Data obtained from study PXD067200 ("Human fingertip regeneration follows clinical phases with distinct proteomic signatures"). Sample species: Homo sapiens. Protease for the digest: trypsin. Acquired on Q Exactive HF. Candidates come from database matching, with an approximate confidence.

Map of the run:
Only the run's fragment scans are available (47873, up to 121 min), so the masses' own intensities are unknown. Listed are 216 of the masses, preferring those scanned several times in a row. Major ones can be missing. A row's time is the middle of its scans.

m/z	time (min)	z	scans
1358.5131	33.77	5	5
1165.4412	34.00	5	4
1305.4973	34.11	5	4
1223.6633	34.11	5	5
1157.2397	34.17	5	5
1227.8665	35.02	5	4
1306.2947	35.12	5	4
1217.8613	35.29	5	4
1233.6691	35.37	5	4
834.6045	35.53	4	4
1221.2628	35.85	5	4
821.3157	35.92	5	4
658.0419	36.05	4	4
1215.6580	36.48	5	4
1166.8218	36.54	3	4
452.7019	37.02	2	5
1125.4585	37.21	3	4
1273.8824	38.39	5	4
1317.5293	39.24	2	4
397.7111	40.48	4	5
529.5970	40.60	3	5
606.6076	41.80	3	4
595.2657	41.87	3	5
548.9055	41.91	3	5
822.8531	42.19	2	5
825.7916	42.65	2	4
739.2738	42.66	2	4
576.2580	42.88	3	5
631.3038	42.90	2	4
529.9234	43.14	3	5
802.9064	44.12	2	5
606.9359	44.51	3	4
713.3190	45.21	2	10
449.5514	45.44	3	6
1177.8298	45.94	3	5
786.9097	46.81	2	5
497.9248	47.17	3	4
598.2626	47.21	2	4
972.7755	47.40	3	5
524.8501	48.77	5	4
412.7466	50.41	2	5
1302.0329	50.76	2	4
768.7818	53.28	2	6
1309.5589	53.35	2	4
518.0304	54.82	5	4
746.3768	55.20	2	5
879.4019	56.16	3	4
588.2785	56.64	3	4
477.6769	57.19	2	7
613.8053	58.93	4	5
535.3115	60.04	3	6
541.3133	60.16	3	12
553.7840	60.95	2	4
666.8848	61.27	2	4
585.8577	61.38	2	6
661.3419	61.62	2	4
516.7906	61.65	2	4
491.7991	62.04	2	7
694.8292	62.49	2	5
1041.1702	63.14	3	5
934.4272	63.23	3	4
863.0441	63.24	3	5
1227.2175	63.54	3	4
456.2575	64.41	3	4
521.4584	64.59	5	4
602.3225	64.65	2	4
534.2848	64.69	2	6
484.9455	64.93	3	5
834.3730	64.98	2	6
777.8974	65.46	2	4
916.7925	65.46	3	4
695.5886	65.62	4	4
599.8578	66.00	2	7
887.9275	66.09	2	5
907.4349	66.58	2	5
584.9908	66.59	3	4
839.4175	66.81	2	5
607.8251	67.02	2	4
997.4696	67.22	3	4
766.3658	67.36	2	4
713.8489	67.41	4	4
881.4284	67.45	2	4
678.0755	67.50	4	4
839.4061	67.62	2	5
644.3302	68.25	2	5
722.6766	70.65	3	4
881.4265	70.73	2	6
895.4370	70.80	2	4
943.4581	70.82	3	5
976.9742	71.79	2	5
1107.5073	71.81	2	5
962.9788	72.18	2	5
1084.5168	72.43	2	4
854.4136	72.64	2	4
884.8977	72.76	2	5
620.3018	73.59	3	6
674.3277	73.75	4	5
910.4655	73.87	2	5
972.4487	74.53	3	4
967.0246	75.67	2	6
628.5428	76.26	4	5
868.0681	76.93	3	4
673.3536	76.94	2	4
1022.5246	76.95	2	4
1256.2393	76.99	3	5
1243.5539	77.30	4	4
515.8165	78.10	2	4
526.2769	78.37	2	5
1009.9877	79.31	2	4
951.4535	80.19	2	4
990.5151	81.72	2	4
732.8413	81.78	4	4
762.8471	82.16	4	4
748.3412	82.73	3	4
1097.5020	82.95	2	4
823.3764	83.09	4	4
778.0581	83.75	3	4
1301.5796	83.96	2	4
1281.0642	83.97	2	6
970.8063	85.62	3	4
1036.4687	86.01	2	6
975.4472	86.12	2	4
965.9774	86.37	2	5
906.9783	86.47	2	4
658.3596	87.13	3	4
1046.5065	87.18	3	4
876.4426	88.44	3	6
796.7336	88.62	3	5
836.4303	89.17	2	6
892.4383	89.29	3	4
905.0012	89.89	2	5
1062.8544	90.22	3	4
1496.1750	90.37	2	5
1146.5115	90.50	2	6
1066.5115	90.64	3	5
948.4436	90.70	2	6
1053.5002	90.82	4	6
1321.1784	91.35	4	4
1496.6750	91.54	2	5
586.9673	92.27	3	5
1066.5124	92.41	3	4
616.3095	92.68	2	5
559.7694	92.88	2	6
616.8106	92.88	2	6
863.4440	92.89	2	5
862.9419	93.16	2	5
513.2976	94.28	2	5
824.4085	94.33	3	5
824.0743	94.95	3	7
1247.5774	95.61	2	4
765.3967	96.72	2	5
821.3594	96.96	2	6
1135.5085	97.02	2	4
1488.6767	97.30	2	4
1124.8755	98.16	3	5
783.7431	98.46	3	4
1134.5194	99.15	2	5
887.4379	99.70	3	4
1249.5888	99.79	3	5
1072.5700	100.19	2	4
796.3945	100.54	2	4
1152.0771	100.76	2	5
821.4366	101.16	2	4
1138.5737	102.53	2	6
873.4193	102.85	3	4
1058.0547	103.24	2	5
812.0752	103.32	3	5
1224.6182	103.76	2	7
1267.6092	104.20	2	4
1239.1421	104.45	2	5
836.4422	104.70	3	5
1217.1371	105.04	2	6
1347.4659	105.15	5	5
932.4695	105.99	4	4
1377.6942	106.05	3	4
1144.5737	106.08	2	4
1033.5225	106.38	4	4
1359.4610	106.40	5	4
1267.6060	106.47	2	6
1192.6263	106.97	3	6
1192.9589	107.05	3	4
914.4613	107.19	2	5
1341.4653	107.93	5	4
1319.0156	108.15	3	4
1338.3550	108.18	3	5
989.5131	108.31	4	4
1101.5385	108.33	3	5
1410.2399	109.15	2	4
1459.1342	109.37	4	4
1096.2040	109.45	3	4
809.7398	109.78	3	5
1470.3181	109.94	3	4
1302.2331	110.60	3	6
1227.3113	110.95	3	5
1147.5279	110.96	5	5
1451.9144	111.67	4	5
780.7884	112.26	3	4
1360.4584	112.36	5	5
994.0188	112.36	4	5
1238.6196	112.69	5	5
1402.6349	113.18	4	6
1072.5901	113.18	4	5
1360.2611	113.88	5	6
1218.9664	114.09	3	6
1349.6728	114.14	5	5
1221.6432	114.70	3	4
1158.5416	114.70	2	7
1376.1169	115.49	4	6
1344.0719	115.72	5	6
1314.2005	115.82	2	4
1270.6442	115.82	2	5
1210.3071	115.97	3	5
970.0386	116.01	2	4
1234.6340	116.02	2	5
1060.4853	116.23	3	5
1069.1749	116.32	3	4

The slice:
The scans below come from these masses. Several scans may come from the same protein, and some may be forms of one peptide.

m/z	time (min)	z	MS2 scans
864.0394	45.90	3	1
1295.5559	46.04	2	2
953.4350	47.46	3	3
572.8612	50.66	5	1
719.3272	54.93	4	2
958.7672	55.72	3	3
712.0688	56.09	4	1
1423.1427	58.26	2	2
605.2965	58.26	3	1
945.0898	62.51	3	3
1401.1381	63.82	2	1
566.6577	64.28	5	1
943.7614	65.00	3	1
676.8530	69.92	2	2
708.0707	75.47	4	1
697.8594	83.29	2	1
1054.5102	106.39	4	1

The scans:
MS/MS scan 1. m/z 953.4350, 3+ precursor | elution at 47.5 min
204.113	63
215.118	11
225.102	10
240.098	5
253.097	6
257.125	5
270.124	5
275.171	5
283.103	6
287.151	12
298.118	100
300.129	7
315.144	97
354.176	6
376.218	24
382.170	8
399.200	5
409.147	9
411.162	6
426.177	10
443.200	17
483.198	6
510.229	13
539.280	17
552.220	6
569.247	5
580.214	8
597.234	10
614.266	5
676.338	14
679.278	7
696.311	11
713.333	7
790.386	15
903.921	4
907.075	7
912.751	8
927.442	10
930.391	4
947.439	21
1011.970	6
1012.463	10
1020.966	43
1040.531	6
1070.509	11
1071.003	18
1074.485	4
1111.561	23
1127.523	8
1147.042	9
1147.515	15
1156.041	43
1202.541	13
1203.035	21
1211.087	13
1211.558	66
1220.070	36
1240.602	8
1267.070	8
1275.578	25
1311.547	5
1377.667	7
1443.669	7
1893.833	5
Matched peaks: -
Rank 1: no confident match

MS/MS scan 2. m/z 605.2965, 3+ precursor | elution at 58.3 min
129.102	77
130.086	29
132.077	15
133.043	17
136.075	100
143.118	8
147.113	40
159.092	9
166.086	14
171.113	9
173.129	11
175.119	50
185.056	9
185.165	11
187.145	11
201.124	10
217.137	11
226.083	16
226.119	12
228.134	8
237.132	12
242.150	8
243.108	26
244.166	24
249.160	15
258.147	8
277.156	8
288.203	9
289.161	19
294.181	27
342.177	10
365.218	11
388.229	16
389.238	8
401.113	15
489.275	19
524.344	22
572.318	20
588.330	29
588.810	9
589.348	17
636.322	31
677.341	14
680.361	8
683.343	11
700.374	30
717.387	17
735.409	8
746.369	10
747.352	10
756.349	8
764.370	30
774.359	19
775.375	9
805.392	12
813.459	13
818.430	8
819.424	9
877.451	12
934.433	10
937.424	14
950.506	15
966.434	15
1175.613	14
Matched peaks: {"136.075": "immonium Y", "175.119": "y1", "636.322": "y5", "700.374": "y6-CH4SO", "764.370": "y6", "774.359": "b7", "489.275": "y4", "937.424": "b8", "813.459": "y7-CH4SO", "877.451": "y7", "747.352": "y6-NH3", "746.369": "y6-H2O", "288.203": "y2", "756.349": "b7-H2O"}
Rank 1: DN(deam)SKNTLYLQM(ox)NSLR 60%; else DNSKN(deam)TLYLQM(ox)NSLR 35%
Too few site-determining ions to place the modification firmly.

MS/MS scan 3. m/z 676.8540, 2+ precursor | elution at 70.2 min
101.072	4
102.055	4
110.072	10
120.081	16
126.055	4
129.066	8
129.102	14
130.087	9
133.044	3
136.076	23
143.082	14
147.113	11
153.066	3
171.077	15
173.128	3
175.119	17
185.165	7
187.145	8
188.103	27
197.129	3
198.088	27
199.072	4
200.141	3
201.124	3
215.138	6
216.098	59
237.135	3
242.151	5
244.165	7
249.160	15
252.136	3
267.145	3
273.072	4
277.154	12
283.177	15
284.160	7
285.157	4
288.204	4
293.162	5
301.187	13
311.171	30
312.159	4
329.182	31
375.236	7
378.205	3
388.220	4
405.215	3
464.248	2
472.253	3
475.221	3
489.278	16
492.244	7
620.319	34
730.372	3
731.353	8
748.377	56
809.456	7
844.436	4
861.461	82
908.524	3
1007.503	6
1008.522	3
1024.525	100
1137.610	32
Matched peaks: {"1024.525": "y8", "861.461": "y7", "216.098": "b2", "748.377": "y6", "620.319": "y5", "1137.610": "y9", "329.182": "b3", "311.171": "b3-H2O", "198.088": "b2-H2O", "188.103": "a2", "136.076": "immonium Y", "175.119": "y1", "489.278": "y4", "249.160": "internal-LY-CO", "301.187": "a3", "277.154": "internal-LY", "731.353": "y6-NH3", "187.145": "internal-TL-CO", "375.236": "y3", "492.244": "b4", "215.138": "internal-TL", "1007.503": "y8-NH3", "242.151": "internal-LQ", "199.072": "b2-NH3", "288.204": "y2", "312.159": "b3-NH3", "844.436": "y7-NH3", "101.072": "immonium Q", "405.215": "internal-YLQ", "472.253": "y4-NH3", "197.129": "internal-TL-H2O", "730.372": "y6-H2O", "201.124": "internal-SL", "475.221": "b4-NH3", "173.128": "internal-SL-CO", "378.205": "internal-TLY", "464.248": "a4"}
Rank 1: NTLYLQMNSLR 99%

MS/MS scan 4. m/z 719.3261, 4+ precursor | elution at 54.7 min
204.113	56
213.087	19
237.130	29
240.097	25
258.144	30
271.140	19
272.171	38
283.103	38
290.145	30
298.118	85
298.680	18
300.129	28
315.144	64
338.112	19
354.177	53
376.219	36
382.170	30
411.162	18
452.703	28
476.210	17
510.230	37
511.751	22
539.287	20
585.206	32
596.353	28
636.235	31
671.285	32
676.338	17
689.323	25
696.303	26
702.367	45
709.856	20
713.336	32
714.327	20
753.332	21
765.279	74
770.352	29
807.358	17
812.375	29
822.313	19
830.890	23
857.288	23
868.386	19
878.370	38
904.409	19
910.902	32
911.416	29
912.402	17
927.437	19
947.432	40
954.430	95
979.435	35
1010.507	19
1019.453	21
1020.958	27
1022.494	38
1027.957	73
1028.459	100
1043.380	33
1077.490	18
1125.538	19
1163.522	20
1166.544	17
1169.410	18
Matched peaks: -
Rank 1: unassigned

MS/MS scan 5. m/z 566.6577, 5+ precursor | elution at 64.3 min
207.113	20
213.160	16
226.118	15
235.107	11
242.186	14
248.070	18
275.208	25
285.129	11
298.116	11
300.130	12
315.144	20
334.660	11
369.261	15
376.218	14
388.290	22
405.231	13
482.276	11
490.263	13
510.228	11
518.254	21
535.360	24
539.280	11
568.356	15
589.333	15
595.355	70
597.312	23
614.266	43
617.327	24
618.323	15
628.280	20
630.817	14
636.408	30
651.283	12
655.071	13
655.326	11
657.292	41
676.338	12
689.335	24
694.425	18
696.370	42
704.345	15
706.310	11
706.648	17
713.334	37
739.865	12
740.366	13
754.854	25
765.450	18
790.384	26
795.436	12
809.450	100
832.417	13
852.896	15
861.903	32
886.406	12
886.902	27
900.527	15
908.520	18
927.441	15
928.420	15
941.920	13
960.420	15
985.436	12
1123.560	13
Matched peaks: {"614.266": "b5", "657.292": "y16+++", "713.334": "b6", "861.903": "y14++", "790.384": "y6", "754.854": "y12++", "689.335": "y11++", "628.280": "y15+++", "315.144": "b2", "706.648": "y17+++ isotope", "927.441": "y7", "852.896": "y14-H2O++", "226.118": "y5+++", "376.218": "y3", "941.920": "y15++", "985.436": "y16++", "676.338": "y5", "300.130": "internal-QGN", "706.310": "y17+++", "539.280": "y4", "298.116": "b2-NH3"}
Rank 1: WQQGNVFSC(cam)S(fo)VMHEALHNHYTQK 85%

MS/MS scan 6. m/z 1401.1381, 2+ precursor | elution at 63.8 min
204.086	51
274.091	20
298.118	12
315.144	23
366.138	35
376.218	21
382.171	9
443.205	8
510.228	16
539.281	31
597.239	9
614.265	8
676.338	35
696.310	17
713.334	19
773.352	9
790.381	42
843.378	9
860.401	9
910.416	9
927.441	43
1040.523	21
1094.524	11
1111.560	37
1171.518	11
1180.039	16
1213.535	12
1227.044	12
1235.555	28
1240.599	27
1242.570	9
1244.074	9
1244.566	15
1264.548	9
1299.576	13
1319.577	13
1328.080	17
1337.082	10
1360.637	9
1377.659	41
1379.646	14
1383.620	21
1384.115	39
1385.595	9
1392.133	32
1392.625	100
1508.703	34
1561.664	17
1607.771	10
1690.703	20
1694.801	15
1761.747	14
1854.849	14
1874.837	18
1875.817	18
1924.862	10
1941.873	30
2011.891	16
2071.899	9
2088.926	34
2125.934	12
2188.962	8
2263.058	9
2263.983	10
Relative to scan 5, this peptide measures about 27.99 Da lighter. Recurring here: scan 5's b2, b5, b6, y3, y4, y5, y6 and y7.
Matched peaks: {"1392.625": "precursor-NH3++", "927.441": "y7", "790.381": "y6", "1377.659": "y11", "1111.560": "y9", "676.338": "y5", "1508.703": "y12", "2088.926": "y17", "1392.133": "precursor-H2O++", "539.281": "y4", "1941.873": "y16", "1235.555": "y21-NH3++", "1240.599": "y10", "315.144": "b2", "376.218": "y3", "1040.523": "y8", "1690.703": "b14", "713.334": "b6", "1874.837": "b16", "696.310": "b6-NH3", "1561.664": "b13", "1328.080": "b22++", "1180.039": "y20++", "2011.891": "b17", "1244.566": "y21++ isotope", "1694.801": "y14", "1761.747": "b15", "1854.849": "y15", "1319.577": "b22-NH3++", "1299.576": "y22-NH3++", "2125.934": "b18", "1213.535": "b20++", "298.118": "b2-NH3", "1171.518": "y20-NH3++", "1607.771": "y13", "843.378": "b7-NH3", "860.401": "b7", "597.239": "b5-NH3", "2071.899": "y17-NH3", "910.416": "y7-NH3", "1360.637": "y11-NH3", "1244.074": "y21++", "773.352": "y6-NH3", "443.205": "b3", "614.265": "b5"}
Rank 1: WQQGNVFSC(cam)SVMHEALHNHYTQK 99%

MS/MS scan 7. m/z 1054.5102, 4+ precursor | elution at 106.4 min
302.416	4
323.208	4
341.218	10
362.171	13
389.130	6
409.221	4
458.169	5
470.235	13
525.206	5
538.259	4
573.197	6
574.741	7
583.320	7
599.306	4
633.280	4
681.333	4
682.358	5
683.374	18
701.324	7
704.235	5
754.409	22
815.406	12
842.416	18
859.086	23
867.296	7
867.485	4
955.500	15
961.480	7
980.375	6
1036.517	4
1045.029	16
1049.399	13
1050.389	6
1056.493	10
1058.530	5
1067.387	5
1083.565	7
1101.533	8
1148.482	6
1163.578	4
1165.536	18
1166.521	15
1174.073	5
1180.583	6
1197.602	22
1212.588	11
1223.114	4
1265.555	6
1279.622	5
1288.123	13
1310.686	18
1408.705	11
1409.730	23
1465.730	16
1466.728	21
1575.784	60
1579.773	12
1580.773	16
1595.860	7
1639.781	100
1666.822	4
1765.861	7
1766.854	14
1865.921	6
Matched peaks: -
Rank 1: unassigned

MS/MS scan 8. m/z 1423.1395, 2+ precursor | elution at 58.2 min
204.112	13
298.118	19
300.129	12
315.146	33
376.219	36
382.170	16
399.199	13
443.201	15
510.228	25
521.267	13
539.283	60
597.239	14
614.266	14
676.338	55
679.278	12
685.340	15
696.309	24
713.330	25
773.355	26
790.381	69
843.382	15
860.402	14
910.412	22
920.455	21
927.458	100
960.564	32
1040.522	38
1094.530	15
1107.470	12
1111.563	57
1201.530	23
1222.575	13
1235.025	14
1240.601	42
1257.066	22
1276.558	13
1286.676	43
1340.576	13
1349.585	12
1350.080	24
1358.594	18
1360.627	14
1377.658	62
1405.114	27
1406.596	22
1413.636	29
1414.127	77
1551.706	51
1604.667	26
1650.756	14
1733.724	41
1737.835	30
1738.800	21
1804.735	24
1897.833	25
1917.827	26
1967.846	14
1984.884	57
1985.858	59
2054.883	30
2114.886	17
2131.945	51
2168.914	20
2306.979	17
Against scan 5, the neutral mass is about 16.01 Da heavier. Shared peaks include that scan's b2, b5, b6, y3, y4, y5, y6 and y7.
Matched peaks: {"927.458": "y7", "1414.127": "precursor-H2O++", "790.381": "y6", "1377.658": "y11", "539.283": "y4", "1985.858": "y16", "1111.563": "y9", "676.338": "y5", "1240.601": "y10", "1040.522": "y8", "376.219": "y3", "315.146": "b2", "773.355": "y6-NH3", "713.330": "b6", "696.309": "b6-NH3", "1350.080": "b22++", "910.412": "y7-NH3", "1257.066": "y21-H2O++", "1738.800": "y14", "298.118": "b2-NH3", "2114.886": "y17-H2O", "2306.979": "b19", "843.382": "b7-NH3", "443.201": "b3", "685.340": "a6", "1094.530": "y9-NH3", "860.402": "b7", "614.266": "b5", "597.239": "b5-NH3", "1360.627": "y11-NH3", "1967.846": "y16-H2O", "521.267": "y4-H2O", "399.199": "internal-QGNV", "1222.575": "y10-H2O", "1107.470": "b9", "300.129": "internal-QGN"}
Rank 1: WQQGNVFSC(cam)S(fo)VM(ox)HEALHNHYTQK 85%

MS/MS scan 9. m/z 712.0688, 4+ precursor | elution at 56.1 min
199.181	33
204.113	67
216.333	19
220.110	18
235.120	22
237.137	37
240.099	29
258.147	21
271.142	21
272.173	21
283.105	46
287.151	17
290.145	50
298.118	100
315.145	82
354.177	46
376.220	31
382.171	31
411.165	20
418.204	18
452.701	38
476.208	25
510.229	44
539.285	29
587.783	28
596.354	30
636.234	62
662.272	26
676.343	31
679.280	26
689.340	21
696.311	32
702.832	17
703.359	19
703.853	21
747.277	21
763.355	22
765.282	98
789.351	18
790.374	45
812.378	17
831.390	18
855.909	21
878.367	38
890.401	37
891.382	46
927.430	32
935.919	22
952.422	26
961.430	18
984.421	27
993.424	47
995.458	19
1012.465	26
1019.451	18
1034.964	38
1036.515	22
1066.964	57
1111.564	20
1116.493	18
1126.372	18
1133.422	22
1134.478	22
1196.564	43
The same neutral mass as scan 8, in a different charge state, but 2 min earlier. A modification may sit on another residue here, which would move the fragments between the two sites. The peaks in common include that scan's b2, y3, y4, y5, y6 and y9.
Matched peaks: {"298.118": "b2-NH3", "315.145": "b2", "1066.964": "y17++", "993.424": "y16++", "790.374": "y6", "1034.964": "y17-CH4SO++", "696.311": "b6-NH3", "927.430": "y7", "676.343": "y5", "376.220": "y3", "539.285": "y4", "984.421": "y16-H2O++", "935.919": "y15++", "689.340": "y11++", "258.147": "y2-NH3", "855.909": "y14++", "271.142": "internal-GNV", "1111.564": "y9", "961.430": "y16-CH4SO++", "1116.493": "y18++", "1019.451": "b17-H2O++", "287.151": "a2", "812.378": "y13++"}
Rank 1: WQQGNVFS(fo)C(cam)SVM(ox)HEALHNHYTQK 85%

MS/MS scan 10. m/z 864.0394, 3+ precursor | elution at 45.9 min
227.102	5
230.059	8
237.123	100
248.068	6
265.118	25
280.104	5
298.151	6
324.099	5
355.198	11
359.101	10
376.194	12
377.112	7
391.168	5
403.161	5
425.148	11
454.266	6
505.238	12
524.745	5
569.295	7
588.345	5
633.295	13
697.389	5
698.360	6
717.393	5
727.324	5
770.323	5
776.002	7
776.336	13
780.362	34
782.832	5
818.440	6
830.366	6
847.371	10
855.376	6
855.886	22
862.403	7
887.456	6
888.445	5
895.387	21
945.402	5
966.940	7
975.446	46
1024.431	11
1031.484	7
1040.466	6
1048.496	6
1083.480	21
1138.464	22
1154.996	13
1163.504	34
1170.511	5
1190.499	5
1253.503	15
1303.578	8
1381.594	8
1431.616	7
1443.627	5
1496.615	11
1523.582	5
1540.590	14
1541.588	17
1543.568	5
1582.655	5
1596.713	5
Matched peaks: {"237.123": "a2", "975.446": "y16++", "780.362": "y6", "1163.504": "y19++", "265.118": "b2", "1138.464": "y9", "1083.480": "y18++", "895.387": "y7", "1253.503": "y10", "776.336": "y19+++ isotope", "633.295": "y5", "1154.996": "y19-NH3++", "505.238": "y4", "376.194": "y3", "1496.615": "y12", "355.198": "internal-PEK", "425.148": "b3", "1024.431": "y8", "359.101": "internal-C(cam)SE-H2O", "230.059": "internal-C(cam)S-H2O", "1381.594": "y11", "377.112": "internal-C(cam)SE", "966.940": "y16-NH3++", "862.403": "y14++", "776.002": "y19+++", "569.295": "internal-PEKVD", "248.068": "internal-C(cam)S", "454.266": "internal-PEKV", "227.102": "internal-EP", "697.389": "internal-PEKVDK", "324.099": "internal-YC(cam)"}
Rank 1: TYC(cam)SEPEKVDKDNEDFQESNR 99%

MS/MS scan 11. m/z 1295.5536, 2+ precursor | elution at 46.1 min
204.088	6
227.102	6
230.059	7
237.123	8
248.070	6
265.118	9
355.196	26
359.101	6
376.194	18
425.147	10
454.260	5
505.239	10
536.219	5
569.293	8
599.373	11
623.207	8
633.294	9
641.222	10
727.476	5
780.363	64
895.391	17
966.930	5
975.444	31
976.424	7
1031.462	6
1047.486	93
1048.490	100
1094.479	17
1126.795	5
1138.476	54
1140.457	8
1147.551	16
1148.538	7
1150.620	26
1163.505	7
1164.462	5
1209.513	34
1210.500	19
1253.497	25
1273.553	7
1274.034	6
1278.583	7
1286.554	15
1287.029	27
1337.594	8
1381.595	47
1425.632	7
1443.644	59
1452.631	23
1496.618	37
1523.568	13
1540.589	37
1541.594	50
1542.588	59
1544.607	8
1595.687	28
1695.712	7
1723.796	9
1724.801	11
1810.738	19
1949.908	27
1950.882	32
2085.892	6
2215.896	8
The same neutral mass as scan 10, at another charge and at about the same time. The peaks in common include scan 10's y6, y7, y9, y10, y11, y12, y16++ and y19++.
Matched peaks: {"780.363": "y6", "1138.476": "y9", "1381.595": "y11", "1496.618": "y12", "1209.513": "b10", "975.444": "y16++", "1595.687": "y13", "1949.908": "y16", "1287.029": "precursor-NH3++", "355.196": "internal-PEK", "1253.497": "y10", "1452.631": "b12", "1810.738": "b15", "376.194": "y3", "1094.479": "b9", "895.391": "y7", "1286.554": "precursor-H2O++", "1724.801": "y14 isotope", "641.222": "b5", "425.147": "b3", "505.239": "y4", "633.294": "y5", "265.118": "b2", "1723.796": "y14", "1337.594": "b11", "237.123": "a2", "569.293": "internal-PEKVD", "623.207": "b5-H2O", "1695.712": "b14", "1163.505": "y19++", "230.059": "internal-C(cam)S-H2O", "1031.462": "y17-NH3++", "2085.892": "b17", "227.102": "internal-EP", "248.070": "internal-C(cam)S", "966.930": "y16-NH3++"}
Rank 1: TYC(cam)SEPEKVDKDNEDFQESNR 99%

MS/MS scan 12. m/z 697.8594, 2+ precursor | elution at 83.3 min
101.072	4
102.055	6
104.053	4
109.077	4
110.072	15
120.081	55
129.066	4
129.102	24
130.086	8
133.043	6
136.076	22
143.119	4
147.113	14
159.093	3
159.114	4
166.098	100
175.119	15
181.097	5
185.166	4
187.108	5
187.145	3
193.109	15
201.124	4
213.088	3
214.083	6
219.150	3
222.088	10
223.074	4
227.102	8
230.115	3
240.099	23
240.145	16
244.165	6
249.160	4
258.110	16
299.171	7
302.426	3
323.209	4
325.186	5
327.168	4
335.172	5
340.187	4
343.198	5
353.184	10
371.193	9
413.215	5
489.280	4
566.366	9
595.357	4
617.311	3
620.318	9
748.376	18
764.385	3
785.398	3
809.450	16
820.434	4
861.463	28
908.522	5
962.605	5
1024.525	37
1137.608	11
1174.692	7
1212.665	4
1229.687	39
Relative to scan 3, this peptide measures about 42.01 Da heavier. The peaks in common include scan 3's y1, y4, y5, y6, y7, y8 and y9. Shifted by that mass: that scan's b2 to 258.110, b3 to 371.193.
Matched peaks: {"1024.525": "y8", "861.463": "y7", "240.099": "b2-H2O", "136.076": "immonium Y", "748.376": "y6", "258.110": "b2", "175.119": "y1", "1137.608": "y9", "353.184": "b3-H2O", "371.193": "b3", "620.318": "y5", "343.198": "a3", "104.053": "immonium M", "489.280": "y4", "129.066": "a1", "101.072": "immonium Q", "230.115": "a2"}
Rank 1: (ac)-NTLYLQMNSLR 80%

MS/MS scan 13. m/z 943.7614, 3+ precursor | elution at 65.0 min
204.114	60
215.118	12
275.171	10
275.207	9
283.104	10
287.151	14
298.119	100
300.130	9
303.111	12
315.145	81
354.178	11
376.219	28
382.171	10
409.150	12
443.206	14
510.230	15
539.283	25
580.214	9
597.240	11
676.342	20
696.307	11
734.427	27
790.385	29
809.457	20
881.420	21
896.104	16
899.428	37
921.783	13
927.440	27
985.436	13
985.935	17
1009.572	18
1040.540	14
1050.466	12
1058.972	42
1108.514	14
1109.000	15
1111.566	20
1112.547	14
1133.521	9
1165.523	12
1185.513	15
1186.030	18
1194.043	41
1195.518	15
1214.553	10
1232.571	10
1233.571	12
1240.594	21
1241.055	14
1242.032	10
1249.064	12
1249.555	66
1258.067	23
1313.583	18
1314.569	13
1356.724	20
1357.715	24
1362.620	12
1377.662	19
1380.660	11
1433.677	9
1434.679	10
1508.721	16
Matched peaks: {"298.119": "b2-NH3", "315.145": "b2", "1249.555": "y21-NH3++", "1058.972": "y17++", "1194.043": "y20++", "790.385": "y6", "376.219": "y3", "927.440": "y7", "539.283": "y4", "1258.067": "y21++", "1111.566": "y9", "676.342": "y5", "1377.662": "y11", "1313.583": "y22-NH3++", "985.935": "y16++ isotope", "1508.721": "y12", "1108.514": "y18++", "287.151": "a2", "443.206": "b3", "985.436": "y16++", "1050.466": "y17-NH3++", "1249.064": "y21-H2O++", "1165.523": "y19++", "597.240": "b5-NH3", "696.307": "b6-NH3", "275.171": "y2", "300.130": "internal-QGN"}
Rank 1: WQQGNVFS(fo)C(cam)SVMHEALHNHYTQK 45%; else WQQGNVFSC(cam)S(fo)VMHEALHNHYTQK 45%
Too few site-determining ions to place the modification firmly.

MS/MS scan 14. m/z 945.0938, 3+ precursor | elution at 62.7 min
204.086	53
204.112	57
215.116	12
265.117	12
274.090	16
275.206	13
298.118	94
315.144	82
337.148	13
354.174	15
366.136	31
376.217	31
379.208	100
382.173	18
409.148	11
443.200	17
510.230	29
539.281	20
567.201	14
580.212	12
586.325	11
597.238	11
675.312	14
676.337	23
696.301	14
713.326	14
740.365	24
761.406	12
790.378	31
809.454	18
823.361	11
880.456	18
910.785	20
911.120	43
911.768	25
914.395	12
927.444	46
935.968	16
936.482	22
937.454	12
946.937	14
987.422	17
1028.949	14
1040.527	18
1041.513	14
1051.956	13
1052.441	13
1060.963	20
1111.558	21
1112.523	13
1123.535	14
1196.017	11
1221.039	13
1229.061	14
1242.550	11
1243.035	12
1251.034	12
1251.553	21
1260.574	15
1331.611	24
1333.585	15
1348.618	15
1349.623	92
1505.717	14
Against scan 9, this peptide measures about 11.99 Da lighter. The peaks in common include scan 9's b2, y3, y4, y5, y6, y7 and y9. Shifted by that mass, divided by the ion's charge: that scan's y16++ to 987.422, y17++ to 1060.963.
Matched peaks: {"298.118": "b2-NH3", "315.144": "b2", "927.444": "y7", "790.378": "y6", "376.217": "y3", "676.337": "y5", "1111.558": "y9", "1251.553": "y21-NH3++", "539.281": "y4", "1060.963": "y17++", "1040.527": "y8", "443.200": "b3", "987.422": "y16++", "696.301": "b6-NH3", "713.326": "b6", "1051.956": "y17-H2O++", "1052.441": "y17-NH3++", "1251.034": "y21-H2O++", "597.238": "b5-NH3", "1196.017": "y20++"}
Rank 1: WQQGNVFSC(cam)SVM(ox)H(ox)EALHNHYTQK 70%

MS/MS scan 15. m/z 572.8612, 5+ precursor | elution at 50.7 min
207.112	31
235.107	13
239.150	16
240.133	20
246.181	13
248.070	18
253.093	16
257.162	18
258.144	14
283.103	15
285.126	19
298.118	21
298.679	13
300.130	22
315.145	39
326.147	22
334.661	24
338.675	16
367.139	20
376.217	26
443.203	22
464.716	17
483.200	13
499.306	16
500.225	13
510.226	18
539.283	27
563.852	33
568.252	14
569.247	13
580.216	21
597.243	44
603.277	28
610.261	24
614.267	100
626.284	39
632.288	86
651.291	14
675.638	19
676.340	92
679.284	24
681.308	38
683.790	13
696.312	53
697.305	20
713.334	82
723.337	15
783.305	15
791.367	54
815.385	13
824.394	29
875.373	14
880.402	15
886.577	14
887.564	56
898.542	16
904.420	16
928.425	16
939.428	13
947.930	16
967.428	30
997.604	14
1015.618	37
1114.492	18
Matched peaks: -
Rank 1: no reliable match

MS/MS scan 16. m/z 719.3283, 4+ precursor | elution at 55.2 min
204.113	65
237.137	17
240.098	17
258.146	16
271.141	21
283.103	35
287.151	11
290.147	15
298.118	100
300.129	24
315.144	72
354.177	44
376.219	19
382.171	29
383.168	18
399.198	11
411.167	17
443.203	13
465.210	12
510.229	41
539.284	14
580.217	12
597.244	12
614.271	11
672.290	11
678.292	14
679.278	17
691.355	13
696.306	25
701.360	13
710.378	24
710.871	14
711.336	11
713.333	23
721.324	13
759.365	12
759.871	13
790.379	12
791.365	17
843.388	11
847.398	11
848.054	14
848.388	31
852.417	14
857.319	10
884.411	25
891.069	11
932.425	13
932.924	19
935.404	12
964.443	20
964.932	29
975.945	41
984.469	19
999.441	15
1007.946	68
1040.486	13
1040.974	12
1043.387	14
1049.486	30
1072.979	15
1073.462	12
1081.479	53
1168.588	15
Matched peaks: {"298.118": "b2-NH3", "315.144": "b2", "1007.946": "y16++", "1081.479": "y17++", "975.945": "y16-CH4SO++", "1049.486": "y17-CH4SO++", "884.411": "y14++", "696.306": "b6-NH3", "300.129": "internal-QGN", "713.333": "b6", "271.141": "internal-GNV", "964.443": "y15++", "932.924": "y15-CH4SO++ isotope", "376.219": "y3", "984.469": "y7", "791.365": "y12++", "258.146": "y2-NH3", "999.441": "y16-NH3++", "1168.588": "y9", "1072.979": "y17-NH3++", "539.284": "y4", "852.417": "y14-CH4SO++", "443.203": "b3", "721.324": "y17+++", "759.871": "y12-CH4SO++ isotope", "932.425": "y15-CH4SO++", "759.365": "y12-CH4SO++", "597.244": "b5-NH3", "790.379": "y6", "614.271": "b5", "843.388": "b7-NH3", "672.290": "y16+++", "399.198": "internal-QGNV", "287.151": "a2"}
Rank 1: WQQGNVFSC(cam)SVM(ox)HEALH(cam)NHYTQK 40%; else WQQGNVFSC(cam)SVM(ox)HEALHNH(cam)YTQK 30%
Too few site-determining ions to place the modification firmly.

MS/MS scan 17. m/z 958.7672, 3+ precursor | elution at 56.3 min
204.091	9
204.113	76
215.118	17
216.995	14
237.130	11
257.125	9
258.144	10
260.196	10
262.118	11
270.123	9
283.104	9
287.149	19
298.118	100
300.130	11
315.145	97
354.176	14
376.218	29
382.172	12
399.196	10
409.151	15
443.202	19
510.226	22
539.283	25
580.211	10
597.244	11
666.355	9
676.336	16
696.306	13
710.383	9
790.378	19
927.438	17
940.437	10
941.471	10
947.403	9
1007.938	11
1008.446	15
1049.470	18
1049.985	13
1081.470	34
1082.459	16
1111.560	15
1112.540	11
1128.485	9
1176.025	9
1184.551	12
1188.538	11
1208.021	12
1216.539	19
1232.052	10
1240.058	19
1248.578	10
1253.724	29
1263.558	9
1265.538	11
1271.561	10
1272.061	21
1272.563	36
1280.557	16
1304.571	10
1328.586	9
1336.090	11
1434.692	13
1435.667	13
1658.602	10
Compared with scan 8, this peptide measures about 29.02 Da heavier. Shared peaks include that scan's b2, b3, y3, y4, y5, y6, y7 and y9.
Matched peaks: {"298.118": "b2-NH3", "315.145": "b2", "1272.563": "y21-NH3++ isotope", "1081.470": "y17++", "376.218": "y3", "539.283": "y4", "1272.061": "y21-NH3++", "790.378": "y6", "1216.539": "y20++", "287.149": "a2", "443.202": "b3", "1049.470": "y17-CH4SO++", "927.438": "y7", "1280.557": "y21++", "676.336": "y5", "1111.560": "y9", "1008.446": "y16++ isotope", "696.306": "b6-NH3", "1434.692": "y11", "1208.021": "y20-NH3++", "597.244": "b5-NH3", "1007.938": "y16++", "300.130": "internal-QGN", "1336.090": "y22-NH3++", "1271.561": "y21-H2O++", "399.196": "internal-QGNV", "258.144": "y2-NH3", "1248.578": "y21-CH4SO++", "257.125": "internal-QQ"}
Rank 1: WQQGNVFSC(cam)SVM(ox)H(cam)EALHNHYTQK 50%; else WQQGNVFSC(cam)SVM(ox)HE(cam)ALHNHYTQK 20%
Too few site-determining ions to place the modification firmly.

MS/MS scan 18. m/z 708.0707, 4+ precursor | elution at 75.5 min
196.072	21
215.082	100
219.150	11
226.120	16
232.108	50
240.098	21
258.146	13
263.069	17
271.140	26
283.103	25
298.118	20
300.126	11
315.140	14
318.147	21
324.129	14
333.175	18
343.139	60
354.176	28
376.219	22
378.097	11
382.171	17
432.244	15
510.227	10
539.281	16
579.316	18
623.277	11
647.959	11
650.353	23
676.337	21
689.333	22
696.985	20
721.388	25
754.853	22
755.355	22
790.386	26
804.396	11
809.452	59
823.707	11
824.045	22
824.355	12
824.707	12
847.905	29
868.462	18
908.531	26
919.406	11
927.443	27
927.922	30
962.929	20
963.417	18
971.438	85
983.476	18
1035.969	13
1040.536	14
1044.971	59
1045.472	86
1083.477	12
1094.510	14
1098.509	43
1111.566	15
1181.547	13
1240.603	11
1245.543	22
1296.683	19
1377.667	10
Same neutral mass as scan 5, at another charge, but 11 min later. A modification may sit on another residue here, which would move the fragments between the two sites. The peaks in common include scan 5's y3, y4, y5, y5+++, y6, y7, y11++ and y12++.
Matched peaks: {"215.082": "b1", "1045.472": "y17++ isotope", "971.438": "y16++", "343.139": "b2", "1044.971": "y17++", "927.922": "y15++", "847.905": "y14++", "927.443": "y7", "271.140": "internal-GNV", "790.386": "y6", "755.355": "y12++ isotope", "376.219": "y3", "689.333": "y11++", "754.853": "y12++", "676.337": "y5", "318.147": "internal-SVM", "962.929": "y16-NH3++", "696.985": "y17+++", "539.281": "y4", "226.120": "y5+++", "1111.566": "y9", "1094.510": "y18++", "315.140": "a2", "1040.536": "y8", "258.146": "y2-NH3", "1035.969": "y17-H2O++", "647.959": "y16+++", "919.406": "y15-NH3++", "1240.603": "y10", "804.396": "y13++", "1377.667": "y11"}
Rank 1: (fo)-WQQGNVFSC(cam)SVMHEALHNHYTQK 85%

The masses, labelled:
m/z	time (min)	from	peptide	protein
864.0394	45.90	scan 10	TYC(cam)SEPEKVDKDNEDFQESNR	CP
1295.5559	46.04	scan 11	TYC(cam)SEPEKVDKDNEDFQESNR	CP
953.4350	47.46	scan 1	not assigned	-
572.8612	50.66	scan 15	not assigned	-
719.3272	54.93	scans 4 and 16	WQQGNVFSC(cam)SVM(ox)HEALH(cam)NHYTQK (only a guess)	Immunoglobulin gamma-1 heavy chain (P0DOX5) (or a close relative), if the peptide is right
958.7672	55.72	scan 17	WQQGNVFSC(cam)SVM(ox)H(cam)EALHNHYTQK (uncertain)	Immunoglobulin gamma-1 heavy chain (P0DOX5) (or a close relative), if the peptide is right
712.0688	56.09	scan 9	WQQGNVFS(fo)C(cam)SVM(ox)HEALHNHYTQK	Immunoglobulin gamma-1 heavy chain (P0DOX5) (or a close relative)
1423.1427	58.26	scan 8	WQQGNVFSC(cam)S(fo)VM(ox)HEALHNHYTQK	Immunoglobulin gamma-1 heavy chain (P0DOX5) (or a close relative)
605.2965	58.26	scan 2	DN(deam)SKNTLYLQM(ox)NSLR (site uncertain)	IGHV3-33 (or a close relative)
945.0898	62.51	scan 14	WQQGNVFSC(cam)SVM(ox)H(ox)EALHNHYTQK (uncertain)	Immunoglobulin gamma-1 heavy chain (P0DOX5) (or a close relative), if the peptide is right
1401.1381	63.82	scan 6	WQQGNVFSC(cam)SVMHEALHNHYTQK	Immunoglobulin gamma-1 heavy chain (P0DOX5) (or a close relative)
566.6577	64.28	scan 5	WQQGNVFSC(cam)S(fo)VMHEALHNHYTQK	Immunoglobulin gamma-1 heavy chain (P0DOX5) (or a close relative)
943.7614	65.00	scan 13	WQQGNVFS(fo)C(cam)SVMHEALHNHYTQK (site uncertain)	Immunoglobulin gamma-1 heavy chain (P0DOX5) (or a close relative)
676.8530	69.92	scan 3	NTLYLQMNSLR	IGHV3-33 (or a close relative)
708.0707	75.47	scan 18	(fo)-WQQGNVFSC(cam)SVMHEALHNHYTQK	Immunoglobulin gamma-1 heavy chain (P0DOX5) (or a close relative)
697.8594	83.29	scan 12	(ac)-NTLYLQMNSLR (uncertain)	IGHV3-33 (or a close relative), if the peptide is right
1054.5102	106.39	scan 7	not assigned	-

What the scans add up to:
- Scans 2 and 3: 2 peptides of Immunoglobulin heavy variable 3-33 (IGHV3-33, P01772). These scans cover residues 92-106 of its 117 residues. Each could also come from a close relative. Scan 12 may belong here too.